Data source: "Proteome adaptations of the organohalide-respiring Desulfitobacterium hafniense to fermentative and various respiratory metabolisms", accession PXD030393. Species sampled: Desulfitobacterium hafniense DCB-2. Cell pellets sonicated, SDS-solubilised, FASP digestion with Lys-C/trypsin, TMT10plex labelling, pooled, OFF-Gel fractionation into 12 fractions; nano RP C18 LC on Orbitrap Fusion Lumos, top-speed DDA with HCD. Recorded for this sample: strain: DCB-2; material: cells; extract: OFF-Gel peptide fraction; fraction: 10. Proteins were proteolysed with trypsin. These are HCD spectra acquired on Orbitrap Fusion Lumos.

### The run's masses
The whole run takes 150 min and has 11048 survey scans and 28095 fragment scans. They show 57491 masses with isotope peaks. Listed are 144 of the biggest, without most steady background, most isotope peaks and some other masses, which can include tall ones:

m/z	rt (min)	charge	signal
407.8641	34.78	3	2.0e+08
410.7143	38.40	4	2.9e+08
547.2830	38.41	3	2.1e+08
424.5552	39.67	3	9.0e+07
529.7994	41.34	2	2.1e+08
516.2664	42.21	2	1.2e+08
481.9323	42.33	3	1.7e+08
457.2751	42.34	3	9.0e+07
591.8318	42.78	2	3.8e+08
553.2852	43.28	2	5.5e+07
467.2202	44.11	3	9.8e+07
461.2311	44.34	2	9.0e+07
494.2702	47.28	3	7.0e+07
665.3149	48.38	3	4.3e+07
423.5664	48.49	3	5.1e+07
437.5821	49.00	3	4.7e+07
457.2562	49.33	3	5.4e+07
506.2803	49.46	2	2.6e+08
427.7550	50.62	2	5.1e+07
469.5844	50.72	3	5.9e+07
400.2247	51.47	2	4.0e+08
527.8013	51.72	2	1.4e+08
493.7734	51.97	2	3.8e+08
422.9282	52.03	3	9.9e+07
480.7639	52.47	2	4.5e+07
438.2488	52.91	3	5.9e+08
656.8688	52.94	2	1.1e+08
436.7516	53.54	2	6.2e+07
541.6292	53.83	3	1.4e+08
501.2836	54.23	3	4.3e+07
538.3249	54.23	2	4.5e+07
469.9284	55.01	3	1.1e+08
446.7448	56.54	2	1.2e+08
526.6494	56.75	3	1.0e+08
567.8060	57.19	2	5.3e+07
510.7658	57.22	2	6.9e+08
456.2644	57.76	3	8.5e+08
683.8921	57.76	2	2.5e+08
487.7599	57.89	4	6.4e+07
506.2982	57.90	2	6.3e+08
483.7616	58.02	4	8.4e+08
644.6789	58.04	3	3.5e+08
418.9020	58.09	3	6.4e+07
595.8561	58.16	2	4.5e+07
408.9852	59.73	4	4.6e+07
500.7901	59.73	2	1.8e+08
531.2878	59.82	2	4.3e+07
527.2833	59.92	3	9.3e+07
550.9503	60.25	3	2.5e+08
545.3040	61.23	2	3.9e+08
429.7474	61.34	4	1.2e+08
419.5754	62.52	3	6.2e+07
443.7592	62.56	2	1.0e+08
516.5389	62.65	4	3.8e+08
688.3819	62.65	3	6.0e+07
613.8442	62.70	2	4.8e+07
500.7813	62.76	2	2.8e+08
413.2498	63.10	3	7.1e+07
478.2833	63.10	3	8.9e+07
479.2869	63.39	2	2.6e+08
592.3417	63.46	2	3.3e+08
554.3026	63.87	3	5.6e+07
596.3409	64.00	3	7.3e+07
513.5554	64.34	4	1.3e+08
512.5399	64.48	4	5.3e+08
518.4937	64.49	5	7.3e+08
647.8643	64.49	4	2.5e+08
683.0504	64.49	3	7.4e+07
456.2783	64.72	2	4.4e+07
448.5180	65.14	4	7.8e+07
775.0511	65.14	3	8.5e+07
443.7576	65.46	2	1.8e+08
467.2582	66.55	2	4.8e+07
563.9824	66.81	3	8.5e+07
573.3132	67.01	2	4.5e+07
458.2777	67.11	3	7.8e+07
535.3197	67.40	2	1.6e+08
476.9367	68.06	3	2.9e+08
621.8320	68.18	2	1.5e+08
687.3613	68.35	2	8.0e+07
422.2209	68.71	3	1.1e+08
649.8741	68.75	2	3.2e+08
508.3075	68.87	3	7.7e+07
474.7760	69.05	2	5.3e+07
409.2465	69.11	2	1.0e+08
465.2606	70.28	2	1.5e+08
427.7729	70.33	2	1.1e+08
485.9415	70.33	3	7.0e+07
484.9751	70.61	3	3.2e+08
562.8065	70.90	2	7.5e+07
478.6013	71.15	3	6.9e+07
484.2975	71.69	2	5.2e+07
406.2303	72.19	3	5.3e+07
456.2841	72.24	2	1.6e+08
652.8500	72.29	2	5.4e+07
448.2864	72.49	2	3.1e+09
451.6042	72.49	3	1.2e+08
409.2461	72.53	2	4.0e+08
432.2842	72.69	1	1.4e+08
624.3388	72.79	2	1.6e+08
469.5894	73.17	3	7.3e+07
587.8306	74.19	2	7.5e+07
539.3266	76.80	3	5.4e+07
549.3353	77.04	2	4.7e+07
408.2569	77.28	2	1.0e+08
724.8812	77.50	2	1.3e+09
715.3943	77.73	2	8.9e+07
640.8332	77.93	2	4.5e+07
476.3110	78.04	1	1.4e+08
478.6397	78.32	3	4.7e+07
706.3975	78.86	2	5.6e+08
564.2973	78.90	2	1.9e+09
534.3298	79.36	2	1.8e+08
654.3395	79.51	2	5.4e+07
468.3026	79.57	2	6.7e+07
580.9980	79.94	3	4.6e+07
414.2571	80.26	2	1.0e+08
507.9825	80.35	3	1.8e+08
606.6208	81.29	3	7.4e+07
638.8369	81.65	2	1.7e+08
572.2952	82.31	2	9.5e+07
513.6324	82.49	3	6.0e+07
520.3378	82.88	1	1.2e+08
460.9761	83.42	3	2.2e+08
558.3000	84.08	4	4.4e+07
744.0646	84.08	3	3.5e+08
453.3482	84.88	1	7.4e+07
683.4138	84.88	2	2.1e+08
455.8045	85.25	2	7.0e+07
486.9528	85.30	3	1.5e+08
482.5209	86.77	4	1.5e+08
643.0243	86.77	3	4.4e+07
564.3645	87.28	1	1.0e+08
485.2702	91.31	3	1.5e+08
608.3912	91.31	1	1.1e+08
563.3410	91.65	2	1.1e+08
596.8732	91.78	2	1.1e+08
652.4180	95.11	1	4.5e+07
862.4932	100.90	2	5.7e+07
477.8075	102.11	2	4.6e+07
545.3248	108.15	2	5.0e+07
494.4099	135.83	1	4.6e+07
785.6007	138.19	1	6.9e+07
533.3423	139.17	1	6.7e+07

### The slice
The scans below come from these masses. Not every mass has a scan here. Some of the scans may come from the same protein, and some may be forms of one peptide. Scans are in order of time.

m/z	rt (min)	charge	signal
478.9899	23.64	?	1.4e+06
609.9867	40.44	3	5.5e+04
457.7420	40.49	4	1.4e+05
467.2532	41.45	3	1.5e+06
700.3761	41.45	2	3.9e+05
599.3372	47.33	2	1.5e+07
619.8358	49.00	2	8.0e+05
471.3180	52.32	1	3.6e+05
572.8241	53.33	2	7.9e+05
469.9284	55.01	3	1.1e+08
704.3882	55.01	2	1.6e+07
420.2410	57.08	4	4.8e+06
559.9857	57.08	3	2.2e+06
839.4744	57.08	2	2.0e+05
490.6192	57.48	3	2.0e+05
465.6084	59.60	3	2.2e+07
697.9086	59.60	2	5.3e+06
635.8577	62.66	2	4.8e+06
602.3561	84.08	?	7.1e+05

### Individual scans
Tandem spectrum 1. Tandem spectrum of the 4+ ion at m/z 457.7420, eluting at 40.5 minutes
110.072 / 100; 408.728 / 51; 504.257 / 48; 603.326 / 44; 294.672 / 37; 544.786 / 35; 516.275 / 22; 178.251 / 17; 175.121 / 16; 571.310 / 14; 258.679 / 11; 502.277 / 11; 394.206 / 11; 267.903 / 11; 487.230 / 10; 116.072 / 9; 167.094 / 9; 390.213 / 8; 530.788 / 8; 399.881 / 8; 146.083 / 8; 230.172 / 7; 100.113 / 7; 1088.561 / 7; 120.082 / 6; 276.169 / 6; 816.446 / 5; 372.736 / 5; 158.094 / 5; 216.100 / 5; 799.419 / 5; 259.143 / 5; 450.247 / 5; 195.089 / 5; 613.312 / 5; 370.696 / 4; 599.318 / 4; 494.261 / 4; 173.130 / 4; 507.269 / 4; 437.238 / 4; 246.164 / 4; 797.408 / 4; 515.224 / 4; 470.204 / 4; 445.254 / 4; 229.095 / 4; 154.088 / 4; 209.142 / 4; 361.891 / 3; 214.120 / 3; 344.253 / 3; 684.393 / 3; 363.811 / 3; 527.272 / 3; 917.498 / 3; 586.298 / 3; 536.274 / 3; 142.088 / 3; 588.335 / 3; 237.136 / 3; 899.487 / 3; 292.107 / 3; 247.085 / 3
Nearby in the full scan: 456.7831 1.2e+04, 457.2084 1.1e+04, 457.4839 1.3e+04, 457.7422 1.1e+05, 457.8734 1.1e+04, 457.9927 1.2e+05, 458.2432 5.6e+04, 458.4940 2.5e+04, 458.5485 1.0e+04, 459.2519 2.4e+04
Best candidate: (tmt)-RSDIDTNGHVNNTR
Reliability: confident, 99%
Source protein: Acyl-ACP thioesterase (Dhaf_3168, B8G1D8)
Ion assignments: 110.072 (imm. H), 158.094 (y1-17), 167.094 (int GH-28), 175.121 (y1), 195.089 (int GH), 209.142 (int HV-28), 214.120 (int VN), 216.100 (int TN), 229.095 (int NN), 230.172 (cleaved tag), 237.136 (int HV), 259.143 (y2-17), 276.169 (y2), 294.672 (b3^2), 370.696 (y6^2), 390.213 (y3), 408.728 (b5^2), 450.247 (b6-18^2), 487.230 (y4-17), 504.257 (y4), 507.269 (b7-18^2), 516.275 (b7^2), 536.274 (b8-17^2), 544.786 (b8^2), 571.310 (b3-17), 586.298 (y5-17), 588.335 (b3), 603.326 (y5), 613.312 (b9^2), 684.393 (b4-17), 797.408 (y7), 799.419 (b5-17), 816.446 (b5), 899.487 (b6-18), 917.498 (b6), 1088.561 (b8)

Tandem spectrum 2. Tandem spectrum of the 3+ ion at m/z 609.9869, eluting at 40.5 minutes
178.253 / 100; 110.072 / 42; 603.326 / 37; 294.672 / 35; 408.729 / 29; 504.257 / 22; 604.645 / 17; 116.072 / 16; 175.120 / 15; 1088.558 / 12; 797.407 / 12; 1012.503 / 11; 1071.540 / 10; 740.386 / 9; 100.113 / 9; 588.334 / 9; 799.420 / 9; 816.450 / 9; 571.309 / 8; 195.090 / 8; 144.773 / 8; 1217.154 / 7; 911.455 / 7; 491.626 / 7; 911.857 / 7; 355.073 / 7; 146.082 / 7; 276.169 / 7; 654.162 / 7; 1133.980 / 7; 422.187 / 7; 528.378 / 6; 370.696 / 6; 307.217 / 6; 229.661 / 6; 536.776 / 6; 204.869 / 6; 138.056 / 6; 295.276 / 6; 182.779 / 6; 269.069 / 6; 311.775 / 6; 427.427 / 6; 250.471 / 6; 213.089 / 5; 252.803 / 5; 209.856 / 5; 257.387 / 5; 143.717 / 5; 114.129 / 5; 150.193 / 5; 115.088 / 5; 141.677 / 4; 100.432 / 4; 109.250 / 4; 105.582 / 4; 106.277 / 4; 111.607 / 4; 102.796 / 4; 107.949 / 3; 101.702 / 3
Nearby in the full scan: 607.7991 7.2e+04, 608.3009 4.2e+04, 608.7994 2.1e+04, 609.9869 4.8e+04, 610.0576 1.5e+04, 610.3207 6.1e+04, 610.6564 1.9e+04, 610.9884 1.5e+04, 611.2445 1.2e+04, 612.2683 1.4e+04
The same neutral mass as scan 1, at another charge and at about the same time. Recurring here: that scan's b5^2, b8, y1, y2, y4, y5, y6^2 and y7.
Best candidate: (tmt)-RSDIDTNGHVNNTR
Reliability: confident, 99%
Source protein: Acyl-ACP thioesterase (Dhaf_3168, B8G1D8)
Ion assignments: 110.072 (imm. H), 175.120 (y1), 195.090 (int GH), 276.169 (y2), 294.672 (b3^2), 370.696 (y6^2), 408.729 (b5^2), 504.257 (y4), 571.309 (b3-17), 588.334 (b3), 603.326 (y5), 740.386 (y6), 797.407 (y7), 799.420 (b5-17), 816.450 (b5), 911.455 (y8), 1012.503 (y9), 1071.540 (b8-17), 1088.558 (b8)

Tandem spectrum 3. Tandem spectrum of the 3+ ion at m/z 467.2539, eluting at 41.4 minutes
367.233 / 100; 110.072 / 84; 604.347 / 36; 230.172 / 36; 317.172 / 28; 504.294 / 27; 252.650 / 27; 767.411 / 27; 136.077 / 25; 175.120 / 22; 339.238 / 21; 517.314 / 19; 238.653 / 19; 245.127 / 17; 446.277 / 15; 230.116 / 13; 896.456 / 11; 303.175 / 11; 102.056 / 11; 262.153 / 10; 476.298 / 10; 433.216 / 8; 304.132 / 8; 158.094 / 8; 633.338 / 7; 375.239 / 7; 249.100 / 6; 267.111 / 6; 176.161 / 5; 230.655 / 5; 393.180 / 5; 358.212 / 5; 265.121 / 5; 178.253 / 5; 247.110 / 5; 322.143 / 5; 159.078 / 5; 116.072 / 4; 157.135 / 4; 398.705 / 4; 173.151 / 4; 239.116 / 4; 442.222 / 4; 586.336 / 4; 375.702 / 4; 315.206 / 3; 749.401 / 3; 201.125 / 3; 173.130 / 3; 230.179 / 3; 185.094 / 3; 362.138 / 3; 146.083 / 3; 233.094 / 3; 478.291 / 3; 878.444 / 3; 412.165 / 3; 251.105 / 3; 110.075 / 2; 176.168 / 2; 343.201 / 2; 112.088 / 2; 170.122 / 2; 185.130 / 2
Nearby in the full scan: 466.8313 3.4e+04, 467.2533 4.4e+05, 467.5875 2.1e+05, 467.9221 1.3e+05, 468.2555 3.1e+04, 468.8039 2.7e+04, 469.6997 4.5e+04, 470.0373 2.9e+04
Best candidate: (tmt)-HHEYSAAISR
Reliability: confident, 99%
Source protein: Nuclease SbcCD subunit C (Dhaf_0760, B8FW38)
Ion assignments: 102.056 (imm. E), 110.072 (imm. H), 112.088 (imm. R-17), 136.077 (imm. Y), 157.135 (int AI-28), 158.094 (y1-17), 159.078 (int SA), 173.130 (int IS-28), 175.120 (y1), 185.130 (int AI), 201.125 (int IS), 230.116 (int SAA), 230.172 (cleaved tag), 233.094 (int YS-18), 239.116 (int HE-28), 245.127 (y2-17), 249.100 (int HE-18), 251.105 (int YS), 252.650 (b2^2), 262.153 (y2), 267.111 (int HE), 304.132 (int YSA-18), 317.172 (b3^2), 322.143 (int YSA), 339.238 (a1), 343.201 (int SAAI), 358.212 (y3-17), 367.233 (b1), 375.239 (y3), 393.180 (int YSAA), 398.705 (b4^2), 433.216 (b5-18^2), 442.222 (b5^2), 446.277 (y4), 476.298 (a2), 504.294 (b2), 517.314 (y5), 586.336 (y6-18), 604.347 (y6), 633.338 (b3), 749.401 (y7-18), 767.411 (y7), 878.444 (y8-18), 896.456 (y8)

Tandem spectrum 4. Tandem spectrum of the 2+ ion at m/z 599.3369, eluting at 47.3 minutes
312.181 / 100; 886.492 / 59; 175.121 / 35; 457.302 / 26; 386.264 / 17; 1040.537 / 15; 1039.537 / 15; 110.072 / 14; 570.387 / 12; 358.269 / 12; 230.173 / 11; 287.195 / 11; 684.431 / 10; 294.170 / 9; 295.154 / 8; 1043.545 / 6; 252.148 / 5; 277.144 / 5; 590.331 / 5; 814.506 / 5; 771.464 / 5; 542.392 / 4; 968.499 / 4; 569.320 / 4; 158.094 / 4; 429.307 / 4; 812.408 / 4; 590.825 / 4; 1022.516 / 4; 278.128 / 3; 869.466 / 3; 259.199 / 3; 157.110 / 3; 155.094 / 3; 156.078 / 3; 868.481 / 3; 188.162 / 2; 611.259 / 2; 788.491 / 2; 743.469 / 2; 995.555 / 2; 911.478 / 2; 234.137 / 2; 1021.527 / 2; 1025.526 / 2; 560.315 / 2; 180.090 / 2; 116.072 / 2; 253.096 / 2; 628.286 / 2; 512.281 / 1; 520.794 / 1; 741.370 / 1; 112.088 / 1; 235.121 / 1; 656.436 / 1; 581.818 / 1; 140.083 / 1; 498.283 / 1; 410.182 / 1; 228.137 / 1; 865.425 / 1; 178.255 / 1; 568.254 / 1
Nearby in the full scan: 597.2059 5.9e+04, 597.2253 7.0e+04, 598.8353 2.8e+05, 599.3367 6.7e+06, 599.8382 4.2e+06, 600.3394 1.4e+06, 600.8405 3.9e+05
Best candidate: (tmt)-GVAINSDHR
Reliability: confident, 99%
Source protein: Protein-arginine kinase (mcsB, B8G1T2)
Ion assignments: 110.072 (imm. H), 112.088 (imm. R-17), 157.110 (y1-18), 158.094 (y1-17), 175.121 (y1), 228.137 (int IN), 230.173 (cleaved tag), 253.096 (int DH), 259.199 (a1), 287.195 (b1), 294.170 (y2-18), 295.154 (y2-17), 312.181 (y2), 358.269 (a2), 386.264 (b2), 410.182 (y3-17), 429.307 (a3), 457.302 (b3), 512.281 (b8^2), 542.392 (a4), 570.387 (b4), 590.331 (precursor-18^2), 590.825 (precursor-17^2), 611.259 (y5-17), 628.286 (y5), 656.436 (a5), 684.431 (b5), 741.370 (y6), 743.469 (a6), 771.464 (b6), 812.408 (y7), 868.481 (b7-18), 869.466 (b7-17), 886.492 (b7), 911.478 (y8)

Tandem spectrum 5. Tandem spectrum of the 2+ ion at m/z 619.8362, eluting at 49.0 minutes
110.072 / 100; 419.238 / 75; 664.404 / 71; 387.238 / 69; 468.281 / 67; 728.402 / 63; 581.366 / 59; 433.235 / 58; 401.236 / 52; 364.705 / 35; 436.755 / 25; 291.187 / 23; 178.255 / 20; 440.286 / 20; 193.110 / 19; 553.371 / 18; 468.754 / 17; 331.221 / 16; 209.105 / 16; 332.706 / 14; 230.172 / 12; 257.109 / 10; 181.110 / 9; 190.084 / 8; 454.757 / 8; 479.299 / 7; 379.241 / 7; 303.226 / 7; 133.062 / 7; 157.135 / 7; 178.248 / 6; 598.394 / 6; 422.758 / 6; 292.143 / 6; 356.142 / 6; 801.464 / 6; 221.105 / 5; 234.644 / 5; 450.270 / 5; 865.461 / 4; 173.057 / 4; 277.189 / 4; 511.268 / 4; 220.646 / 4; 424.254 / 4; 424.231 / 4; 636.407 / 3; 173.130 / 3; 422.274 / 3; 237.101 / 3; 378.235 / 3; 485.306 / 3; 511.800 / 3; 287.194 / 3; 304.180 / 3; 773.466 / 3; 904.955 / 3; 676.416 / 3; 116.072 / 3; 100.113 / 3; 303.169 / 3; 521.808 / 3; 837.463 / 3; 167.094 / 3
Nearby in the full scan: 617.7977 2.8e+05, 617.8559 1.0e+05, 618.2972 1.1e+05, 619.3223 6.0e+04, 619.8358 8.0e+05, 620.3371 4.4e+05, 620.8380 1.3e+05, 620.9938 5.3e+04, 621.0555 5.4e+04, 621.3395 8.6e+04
Best candidate: (tmt)-THLM(ox)HAIGN
Reliability: confident, 99%
Source protein: Chromosomal replication initiator protein DnaA (dnaA, B8FXW6)
Ion assignments: 110.072 (imm. H), 133.062 (y1), 173.057 (y2-17), 181.110 (int HA-28), 190.084 (y2), 209.105 (int HA), 230.172 (cleaved tag), 303.169 (y3), 303.226 (a1), 331.221 (b1), 356.142 (int M(ox)HA), 364.705 (b4^2), 424.231 (b5-18^2), 433.235 (b5^2), 440.286 (a2), 450.270 (b2-18), 468.281 (b2), 468.754 (b6^2), 511.268 (y5), 553.371 (a3), 581.366 (b3), 664.404 (b4-64), 728.402 (b4), 801.464 (b5-64), 837.463 (a5), 865.461 (b5)

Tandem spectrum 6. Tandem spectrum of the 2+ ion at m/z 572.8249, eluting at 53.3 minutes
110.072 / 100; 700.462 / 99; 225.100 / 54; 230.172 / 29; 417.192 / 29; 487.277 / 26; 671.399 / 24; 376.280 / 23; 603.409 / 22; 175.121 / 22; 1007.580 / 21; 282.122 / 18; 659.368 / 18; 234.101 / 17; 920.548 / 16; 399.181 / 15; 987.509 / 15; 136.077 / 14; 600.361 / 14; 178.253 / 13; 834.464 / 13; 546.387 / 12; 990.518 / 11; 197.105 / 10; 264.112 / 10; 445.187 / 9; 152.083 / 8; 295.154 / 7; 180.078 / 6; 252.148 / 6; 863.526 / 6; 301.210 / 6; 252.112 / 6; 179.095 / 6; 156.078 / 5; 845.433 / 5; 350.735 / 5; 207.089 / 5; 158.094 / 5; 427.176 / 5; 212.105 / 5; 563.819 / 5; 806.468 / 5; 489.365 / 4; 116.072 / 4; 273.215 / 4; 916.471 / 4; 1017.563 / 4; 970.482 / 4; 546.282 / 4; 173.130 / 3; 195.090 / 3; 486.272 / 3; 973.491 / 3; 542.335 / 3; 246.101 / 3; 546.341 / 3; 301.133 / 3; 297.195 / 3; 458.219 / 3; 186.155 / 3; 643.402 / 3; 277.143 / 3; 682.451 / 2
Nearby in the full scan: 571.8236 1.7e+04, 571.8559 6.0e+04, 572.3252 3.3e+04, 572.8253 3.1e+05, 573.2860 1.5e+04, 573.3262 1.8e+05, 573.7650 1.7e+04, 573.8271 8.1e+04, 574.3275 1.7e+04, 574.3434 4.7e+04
Best candidate: HSGYPGGLK(tmt)
Reliability: confident, 99%
Source protein: Large ribosomal subunit protein uL13 (rplM, B8FW04)
Ion assignments: 110.072 (imm. H), 136.077 (imm. Y), 197.105 (a2), 207.089 (b2-18), 212.105 (int PGG), 225.100 (b2), 230.172 (cleaved tag), 264.112 (b3-18), 282.122 (b3), 350.735 (y5^2), 376.280 (y1), 417.192 (a4), 427.176 (b4-18), 445.187 (b4), 489.365 (y2), 546.387 (y3), 563.819 (precursor-18^2), 603.409 (y4), 700.462 (y5), 863.526 (y6), 920.548 (y7), 1007.580 (y8)

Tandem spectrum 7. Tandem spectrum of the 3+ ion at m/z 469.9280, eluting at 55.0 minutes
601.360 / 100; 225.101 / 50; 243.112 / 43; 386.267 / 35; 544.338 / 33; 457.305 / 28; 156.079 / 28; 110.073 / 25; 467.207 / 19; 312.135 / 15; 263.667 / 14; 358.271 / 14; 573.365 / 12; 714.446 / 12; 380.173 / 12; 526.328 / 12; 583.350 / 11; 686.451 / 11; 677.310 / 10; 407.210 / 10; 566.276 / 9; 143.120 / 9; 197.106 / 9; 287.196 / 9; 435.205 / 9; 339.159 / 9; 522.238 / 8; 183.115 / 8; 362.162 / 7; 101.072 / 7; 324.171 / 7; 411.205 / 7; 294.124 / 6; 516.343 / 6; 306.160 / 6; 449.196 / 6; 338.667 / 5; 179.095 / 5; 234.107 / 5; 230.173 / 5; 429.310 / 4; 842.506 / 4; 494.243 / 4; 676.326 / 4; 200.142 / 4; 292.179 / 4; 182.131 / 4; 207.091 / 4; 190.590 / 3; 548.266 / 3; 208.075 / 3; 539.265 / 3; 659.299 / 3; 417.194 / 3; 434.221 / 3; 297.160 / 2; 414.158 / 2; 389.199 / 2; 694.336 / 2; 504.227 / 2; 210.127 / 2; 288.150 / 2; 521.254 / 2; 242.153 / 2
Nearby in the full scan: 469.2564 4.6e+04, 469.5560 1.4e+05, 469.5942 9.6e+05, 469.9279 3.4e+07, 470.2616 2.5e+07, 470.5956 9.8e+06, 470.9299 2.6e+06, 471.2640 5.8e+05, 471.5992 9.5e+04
Best candidate: (tmt)-GVASGIQVSHSH
Reliability: confident, 99%
Source protein: Large ribosomal subunit protein bL28 (rpmB, B8FS67)
Ion assignments: 101.072 (imm. Q), 110.073 (imm. H), 156.079 (y1), 190.590 (y3^2), 225.101 (y2-18), 230.173 (cleaved tag), 234.107 (y4^2), 242.153 (int IQ), 243.112 (y2), 287.196 (b1), 294.124 (int SHS-18), 306.160 (int VSH-18), 312.135 (int SHS), 324.171 (int VSH), 338.667 (y6-18^2), 339.159 (y6-17^2), 358.271 (a2), 362.162 (y3-18), 380.173 (y3), 386.267 (b2), 411.205 (int VSHS), 429.310 (a3), 449.196 (y4-18), 457.305 (b3), 467.207 (y4), 516.343 (a4), 526.328 (b4-18), 544.338 (b4), 548.266 (y5-18), 566.276 (y5), 573.365 (a5), 583.350 (b5-18), 601.360 (b5), 676.326 (y6-18), 677.310 (y6-17), 686.451 (a6), 694.336 (y6), 714.446 (b6), 842.506 (b7)

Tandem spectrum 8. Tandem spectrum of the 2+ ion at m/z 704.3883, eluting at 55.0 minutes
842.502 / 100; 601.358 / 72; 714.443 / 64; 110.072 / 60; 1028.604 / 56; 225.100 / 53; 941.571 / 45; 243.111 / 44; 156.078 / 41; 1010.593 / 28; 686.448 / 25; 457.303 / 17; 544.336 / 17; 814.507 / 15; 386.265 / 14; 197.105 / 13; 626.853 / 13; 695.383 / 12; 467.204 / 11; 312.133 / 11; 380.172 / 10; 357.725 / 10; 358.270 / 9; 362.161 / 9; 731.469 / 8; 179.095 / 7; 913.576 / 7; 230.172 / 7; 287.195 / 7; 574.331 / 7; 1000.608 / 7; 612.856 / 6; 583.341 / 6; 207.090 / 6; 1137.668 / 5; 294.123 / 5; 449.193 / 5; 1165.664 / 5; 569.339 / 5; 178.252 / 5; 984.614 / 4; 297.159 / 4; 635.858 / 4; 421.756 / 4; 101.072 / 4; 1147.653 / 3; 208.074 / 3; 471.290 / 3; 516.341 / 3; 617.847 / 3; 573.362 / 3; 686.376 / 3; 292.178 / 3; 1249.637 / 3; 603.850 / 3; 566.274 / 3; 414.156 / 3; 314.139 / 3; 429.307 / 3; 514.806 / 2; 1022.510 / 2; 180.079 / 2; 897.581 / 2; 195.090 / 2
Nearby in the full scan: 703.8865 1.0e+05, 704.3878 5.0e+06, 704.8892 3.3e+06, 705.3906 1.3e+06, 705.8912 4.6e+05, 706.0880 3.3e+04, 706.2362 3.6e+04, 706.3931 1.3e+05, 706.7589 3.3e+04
Same neutral mass as scan 7, in a different charge state and at about the same time. Recurring here: scan 7's b5, b6, b7, y1, y2, y3, y4 and y5.
Best candidate: (tmt)-GVASGIQVSHSH
Reliability: confident, 99%
Source protein: Large ribosomal subunit protein bL28 (rpmB, B8FS67)
Ion assignments: 101.072 (imm. Q), 110.072 (imm. H), 156.078 (y1), 225.100 (y2-18), 230.172 (cleaved tag), 243.111 (y2), 287.195 (b1), 294.123 (int SHS-18), 312.133 (int SHS), 358.270 (a2), 362.161 (y3-18), 380.172 (y3), 386.265 (b2), 429.307 (a3), 449.193 (y4-18), 457.303 (b3), 467.204 (y4), 516.341 (a4), 544.336 (b4), 566.274 (y5), 573.362 (a5), 574.331 (b10-18^2), 583.341 (b10^2), 601.358 (b5), 617.847 (b11-18^2), 626.853 (b11^2), 686.448 (a6), 695.383 (precursor-18^2), 714.443 (b6), 814.507 (a7), 842.502 (b7), 913.576 (a8), 941.571 (b8), 1000.608 (a9), 1010.593 (b9-18), 1022.510 (y10), 1028.604 (b9), 1137.668 (a10), 1147.653 (b10-18), 1165.664 (b10)

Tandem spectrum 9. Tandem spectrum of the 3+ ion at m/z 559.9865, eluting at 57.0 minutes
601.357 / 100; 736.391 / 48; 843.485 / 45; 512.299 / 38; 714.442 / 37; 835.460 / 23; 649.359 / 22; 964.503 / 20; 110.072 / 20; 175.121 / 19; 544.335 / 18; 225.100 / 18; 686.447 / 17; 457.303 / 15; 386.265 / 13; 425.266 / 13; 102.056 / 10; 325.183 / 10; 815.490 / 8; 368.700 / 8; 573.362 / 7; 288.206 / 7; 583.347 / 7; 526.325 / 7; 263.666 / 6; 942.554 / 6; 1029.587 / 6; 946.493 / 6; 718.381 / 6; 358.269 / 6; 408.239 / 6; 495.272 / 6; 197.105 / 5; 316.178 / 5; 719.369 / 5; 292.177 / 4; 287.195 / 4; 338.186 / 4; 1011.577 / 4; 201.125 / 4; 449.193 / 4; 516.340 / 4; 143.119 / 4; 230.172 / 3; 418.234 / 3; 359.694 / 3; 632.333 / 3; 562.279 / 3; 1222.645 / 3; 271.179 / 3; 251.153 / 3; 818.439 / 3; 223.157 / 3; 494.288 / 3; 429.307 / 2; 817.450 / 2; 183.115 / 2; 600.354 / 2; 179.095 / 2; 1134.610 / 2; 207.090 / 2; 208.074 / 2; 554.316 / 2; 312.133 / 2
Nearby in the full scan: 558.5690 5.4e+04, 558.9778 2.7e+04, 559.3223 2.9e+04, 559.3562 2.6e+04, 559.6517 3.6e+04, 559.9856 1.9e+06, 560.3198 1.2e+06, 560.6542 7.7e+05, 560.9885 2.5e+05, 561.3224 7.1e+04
Against scan 7, the neutral mass is about 270.18 Da heavier. Shared peaks include scan 7's b1, b2, b3, b4, b5 and b6. Moved by the same mass: scan 7's y6 to 964.503 (y8 here).
Best candidate: (tmt)-GVASGIQ(deam)VSHSHIR
Reliability: confident, 99%
Source protein: Large ribosomal subunit protein bL28 (rpmB, B8FS67)
Ion assignments: 110.072 (imm. H), 175.121 (y1), 197.105 (int SH-28), 207.090 (int SH-18), 223.157 (int HI-28), 225.100 (int SH), 230.172 (cleaved tag), 251.153 (int HI), 271.179 (y2-17), 287.195 (b1), 288.206 (y2), 312.133 (int SHS), 316.178 (y5-18^2), 325.183 (y5^2), 338.186 (int SHI), 358.269 (a2), 359.694 (y6-18^2), 368.700 (y6^2), 386.265 (b2), 408.239 (y3-17), 418.234 (y7^2), 425.266 (y3), 429.307 (a3), 449.193 (int SHSH), 457.303 (b3), 494.288 (y4-18), 495.272 (y4-17), 512.299 (y4), 516.340 (a4), 526.325 (b4-18), 544.335 (b4), 573.362 (a5), 583.347 (b5-18), 601.357 (b5), 632.333 (y5-17), 649.359 (y5), 686.447 (a6), 714.442 (b6), 718.381 (y6-18), 719.369 (y6-17), 736.391 (y6), 815.490 (a7), 817.450 (y7-18), 818.439 (y7-17), 835.460 (y7), 843.485 (b7), 942.554 (b8), 946.493 (y8-18), 964.503 (y8), 1011.577 (b9-18), 1029.587 (b9), 1134.610 (y10)

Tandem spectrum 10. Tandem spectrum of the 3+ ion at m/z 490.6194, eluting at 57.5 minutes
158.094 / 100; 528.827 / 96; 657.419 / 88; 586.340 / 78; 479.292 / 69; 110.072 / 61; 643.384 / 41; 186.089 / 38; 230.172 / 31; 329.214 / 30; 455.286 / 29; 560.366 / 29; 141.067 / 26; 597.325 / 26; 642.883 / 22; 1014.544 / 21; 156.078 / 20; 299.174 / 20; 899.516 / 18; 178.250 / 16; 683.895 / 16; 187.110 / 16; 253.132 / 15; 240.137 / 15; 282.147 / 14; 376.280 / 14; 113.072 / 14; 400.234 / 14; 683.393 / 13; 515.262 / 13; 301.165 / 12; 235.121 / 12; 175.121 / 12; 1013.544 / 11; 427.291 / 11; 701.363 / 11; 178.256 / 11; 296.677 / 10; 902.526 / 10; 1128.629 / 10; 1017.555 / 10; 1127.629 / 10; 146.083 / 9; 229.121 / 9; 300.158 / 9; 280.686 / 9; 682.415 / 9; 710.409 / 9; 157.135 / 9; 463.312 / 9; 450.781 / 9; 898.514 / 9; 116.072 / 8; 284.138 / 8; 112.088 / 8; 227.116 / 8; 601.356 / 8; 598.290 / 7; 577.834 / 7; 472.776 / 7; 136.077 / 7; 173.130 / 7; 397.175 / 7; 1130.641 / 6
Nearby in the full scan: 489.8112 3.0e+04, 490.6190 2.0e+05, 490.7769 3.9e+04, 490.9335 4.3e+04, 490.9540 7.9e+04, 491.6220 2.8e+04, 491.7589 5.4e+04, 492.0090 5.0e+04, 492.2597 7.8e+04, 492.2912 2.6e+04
Best candidate: NALDVGSRPPSK(tmt)
Reliability: confident, 99%
Source protein: NADPH-dependent FMN reductase (Dhaf_2303, B8FTA0)
Ion assignments: 112.088 (imm. R-17), 158.094 (a2), 186.089 (b2), 229.121 (int LD), 230.172 (cleaved tag), 280.686 (y3^2), 282.147 (b3-17), 299.174 (b3), 300.158 (int ALD), 301.165 (int GSR), 329.214 (y4^2), 376.280 (y1), 397.175 (b4-17), 400.234 (int VGSR), 450.781 (y6^2), 463.312 (y2), 479.292 (y7^2), 528.827 (y8^2), 560.366 (y3), 586.340 (y9^2), 642.883 (y10^2), 657.419 (y4)

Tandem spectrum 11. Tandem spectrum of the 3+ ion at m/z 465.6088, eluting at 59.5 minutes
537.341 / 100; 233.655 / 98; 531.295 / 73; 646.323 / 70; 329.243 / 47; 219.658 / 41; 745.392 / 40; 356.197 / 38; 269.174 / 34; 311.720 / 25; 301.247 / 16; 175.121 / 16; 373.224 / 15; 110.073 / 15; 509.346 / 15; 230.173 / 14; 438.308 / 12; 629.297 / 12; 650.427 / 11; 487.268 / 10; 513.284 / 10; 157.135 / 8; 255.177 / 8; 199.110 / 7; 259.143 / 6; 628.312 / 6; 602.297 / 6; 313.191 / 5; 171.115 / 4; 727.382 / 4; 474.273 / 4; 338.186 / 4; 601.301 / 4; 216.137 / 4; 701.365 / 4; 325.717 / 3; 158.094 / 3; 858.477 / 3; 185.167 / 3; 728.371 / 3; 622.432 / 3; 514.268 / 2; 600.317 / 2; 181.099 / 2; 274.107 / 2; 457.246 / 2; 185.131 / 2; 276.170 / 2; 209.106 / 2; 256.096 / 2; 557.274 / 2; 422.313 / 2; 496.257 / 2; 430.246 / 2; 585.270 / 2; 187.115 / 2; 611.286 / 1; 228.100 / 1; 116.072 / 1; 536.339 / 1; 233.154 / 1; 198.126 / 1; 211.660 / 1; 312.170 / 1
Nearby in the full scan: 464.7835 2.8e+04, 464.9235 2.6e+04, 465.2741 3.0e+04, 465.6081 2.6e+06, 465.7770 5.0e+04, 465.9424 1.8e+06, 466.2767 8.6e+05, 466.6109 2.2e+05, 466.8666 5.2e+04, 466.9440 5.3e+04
Best candidate: (tmt)-VHAIVN(deam)GTPTR
Reliability: confident, 99%
Source protein: Large ribosomal subunit protein bL28 (rpmB, B8FS67)
Ion assignments: 110.073 (imm. H), 157.135 (int AI-28), 158.094 (y1-17), 171.115 (int TP-28), 175.121 (y1), 181.099 (int TP-18), 185.131 (int AI), 187.115 (y3^2), 199.110 (int TP), 209.106 (int HA), 230.173 (cleaved tag), 233.655 (b2^2), 256.096 (int N(deam)GT-18), 259.143 (y2-17), 269.174 (b3^2), 274.107 (int N(deam)GT), 276.170 (y2), 301.247 (a1), 325.717 (b4^2), 329.243 (b1), 356.197 (y3-17), 373.224 (y3), 438.308 (a2), 457.246 (y4-17), 474.273 (y4), 509.346 (a3), 513.284 (y5-18), 514.268 (y5-17), 531.295 (y5), 537.341 (b3), 622.432 (a4), 628.312 (y6-18), 629.297 (y6-17), 646.323 (y6), 650.427 (b4), 727.382 (y7-18), 728.371 (y7-17), 745.392 (y7), 858.477 (y8)

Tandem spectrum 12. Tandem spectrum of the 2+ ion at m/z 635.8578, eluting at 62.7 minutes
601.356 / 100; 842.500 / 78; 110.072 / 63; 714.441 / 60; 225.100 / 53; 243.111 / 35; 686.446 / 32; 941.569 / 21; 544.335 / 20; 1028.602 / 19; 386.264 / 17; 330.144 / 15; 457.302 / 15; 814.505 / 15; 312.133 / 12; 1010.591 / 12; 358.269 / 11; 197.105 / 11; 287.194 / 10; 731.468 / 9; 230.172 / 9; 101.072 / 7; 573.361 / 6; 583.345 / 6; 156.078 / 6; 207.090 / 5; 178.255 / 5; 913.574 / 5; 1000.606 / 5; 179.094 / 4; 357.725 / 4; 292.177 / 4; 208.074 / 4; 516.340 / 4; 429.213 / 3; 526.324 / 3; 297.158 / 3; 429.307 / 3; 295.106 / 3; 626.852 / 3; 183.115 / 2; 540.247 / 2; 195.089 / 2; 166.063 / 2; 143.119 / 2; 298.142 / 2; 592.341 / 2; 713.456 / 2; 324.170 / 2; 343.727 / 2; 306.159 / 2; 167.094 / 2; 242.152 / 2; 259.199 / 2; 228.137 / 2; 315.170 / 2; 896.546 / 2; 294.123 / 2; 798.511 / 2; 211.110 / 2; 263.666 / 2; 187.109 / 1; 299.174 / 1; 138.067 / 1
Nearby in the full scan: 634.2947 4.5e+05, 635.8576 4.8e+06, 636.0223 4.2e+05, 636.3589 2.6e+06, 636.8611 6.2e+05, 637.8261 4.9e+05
Against scan 8, the neutral mass is about 137.06 Da lighter. Shared peaks include scan 8's b2, b3, b4, b5, b6, b7, b8 and b9. Shifted by that mass: scan 8's y3 to 243.111 (y2 here), y4 to 330.144 (y3 here), y5 to 429.213 (y4 here).
Best candidate: (tmt)-GVASGIQVSHS
Reliability: confident, 99%
Source protein: Large ribosomal subunit protein bL28 (rpmB, B8FS67)
Ion assignments: 101.072 (imm. Q), 110.072 (imm. H), 187.109 (int VS), 225.100 (y2-18), 228.137 (int QV), 230.172 (cleaved tag), 242.152 (int IQ), 243.111 (y2), 259.199 (a1), 287.194 (b1), 297.158 (int QVS-18), 299.174 (int GIQ), 306.159 (int VSH-18), 312.133 (y3-18), 315.170 (int QVS), 324.170 (int VSH), 330.144 (y3), 358.269 (a2), 386.264 (b2), 429.213 (y4), 429.307 (a3), 457.302 (b3), 516.340 (a4), 526.324 (b4-18), 540.247 (y5-17), 544.335 (b4), 573.361 (a5), 583.345 (b5-18), 601.356 (b5), 626.852 (precursor-18^2), 686.446 (a6), 714.441 (b6), 814.505 (a7), 842.500 (b7), 913.574 (a8), 941.569 (b8), 1000.606 (a9), 1010.591 (b9-18), 1028.602 (b9)

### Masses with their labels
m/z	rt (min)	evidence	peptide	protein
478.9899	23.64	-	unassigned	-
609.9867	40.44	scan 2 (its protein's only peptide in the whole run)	(tmt)-RSDIDTNGHVNNTR	Acyl-ACP thioesterase (B8G1D8) (rests on one peptide)
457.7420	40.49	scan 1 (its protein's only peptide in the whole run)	(tmt)-RSDIDTNGHVNNTR	Acyl-ACP thioesterase (B8G1D8) (rests on one peptide)
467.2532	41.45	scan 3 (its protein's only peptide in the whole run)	(tmt)-HHEYSAAISR	Nuclease SbcCD subunit C (B8FW38) (rests on one peptide)
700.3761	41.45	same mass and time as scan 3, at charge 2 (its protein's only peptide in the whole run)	(tmt)-HHEYSAAISR	Nuclease SbcCD subunit C (B8FW38) (rests on one peptide)
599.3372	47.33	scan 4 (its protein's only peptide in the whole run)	(tmt)-GVAINSDHR	mcsB (rests on one peptide)
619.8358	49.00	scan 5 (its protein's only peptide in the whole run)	(tmt)-THLM(ox)HAIGN	dnaA (rests on one peptide)
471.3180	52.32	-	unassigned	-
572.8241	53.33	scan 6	HSGYPGGLK(tmt)	rplM
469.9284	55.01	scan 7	(tmt)-GVASGIQVSHSH	rpmB
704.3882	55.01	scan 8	(tmt)-GVASGIQVSHSH	rpmB
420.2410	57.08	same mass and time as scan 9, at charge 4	(tmt)-GVASGIQ(deam)VSHSHIR	rpmB
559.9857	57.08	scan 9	(tmt)-GVASGIQ(deam)VSHSHIR	rpmB
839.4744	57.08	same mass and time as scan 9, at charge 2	(tmt)-GVASGIQ(deam)VSHSHIR	rpmB
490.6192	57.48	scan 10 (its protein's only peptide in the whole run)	NALDVGSRPPSK(tmt)	NADPH-dependent FMN reductase (B8FTA0) (rests on one peptide)
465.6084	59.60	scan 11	(tmt)-VHAIVN(deam)GTPTR	rpmB
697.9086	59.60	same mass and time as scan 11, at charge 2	(tmt)-VHAIVN(deam)GTPTR	rpmB
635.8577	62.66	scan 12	(tmt)-GVASGIQVSHS	rpmB
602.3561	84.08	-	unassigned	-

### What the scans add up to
- Scans 7, 8, 9, 11 and 12: 4 peptides of Large ribosomal subunit protein bL28 (rpmB, B8FS67). These scans cover residues 11-24 and 36-46 of its 63 residues.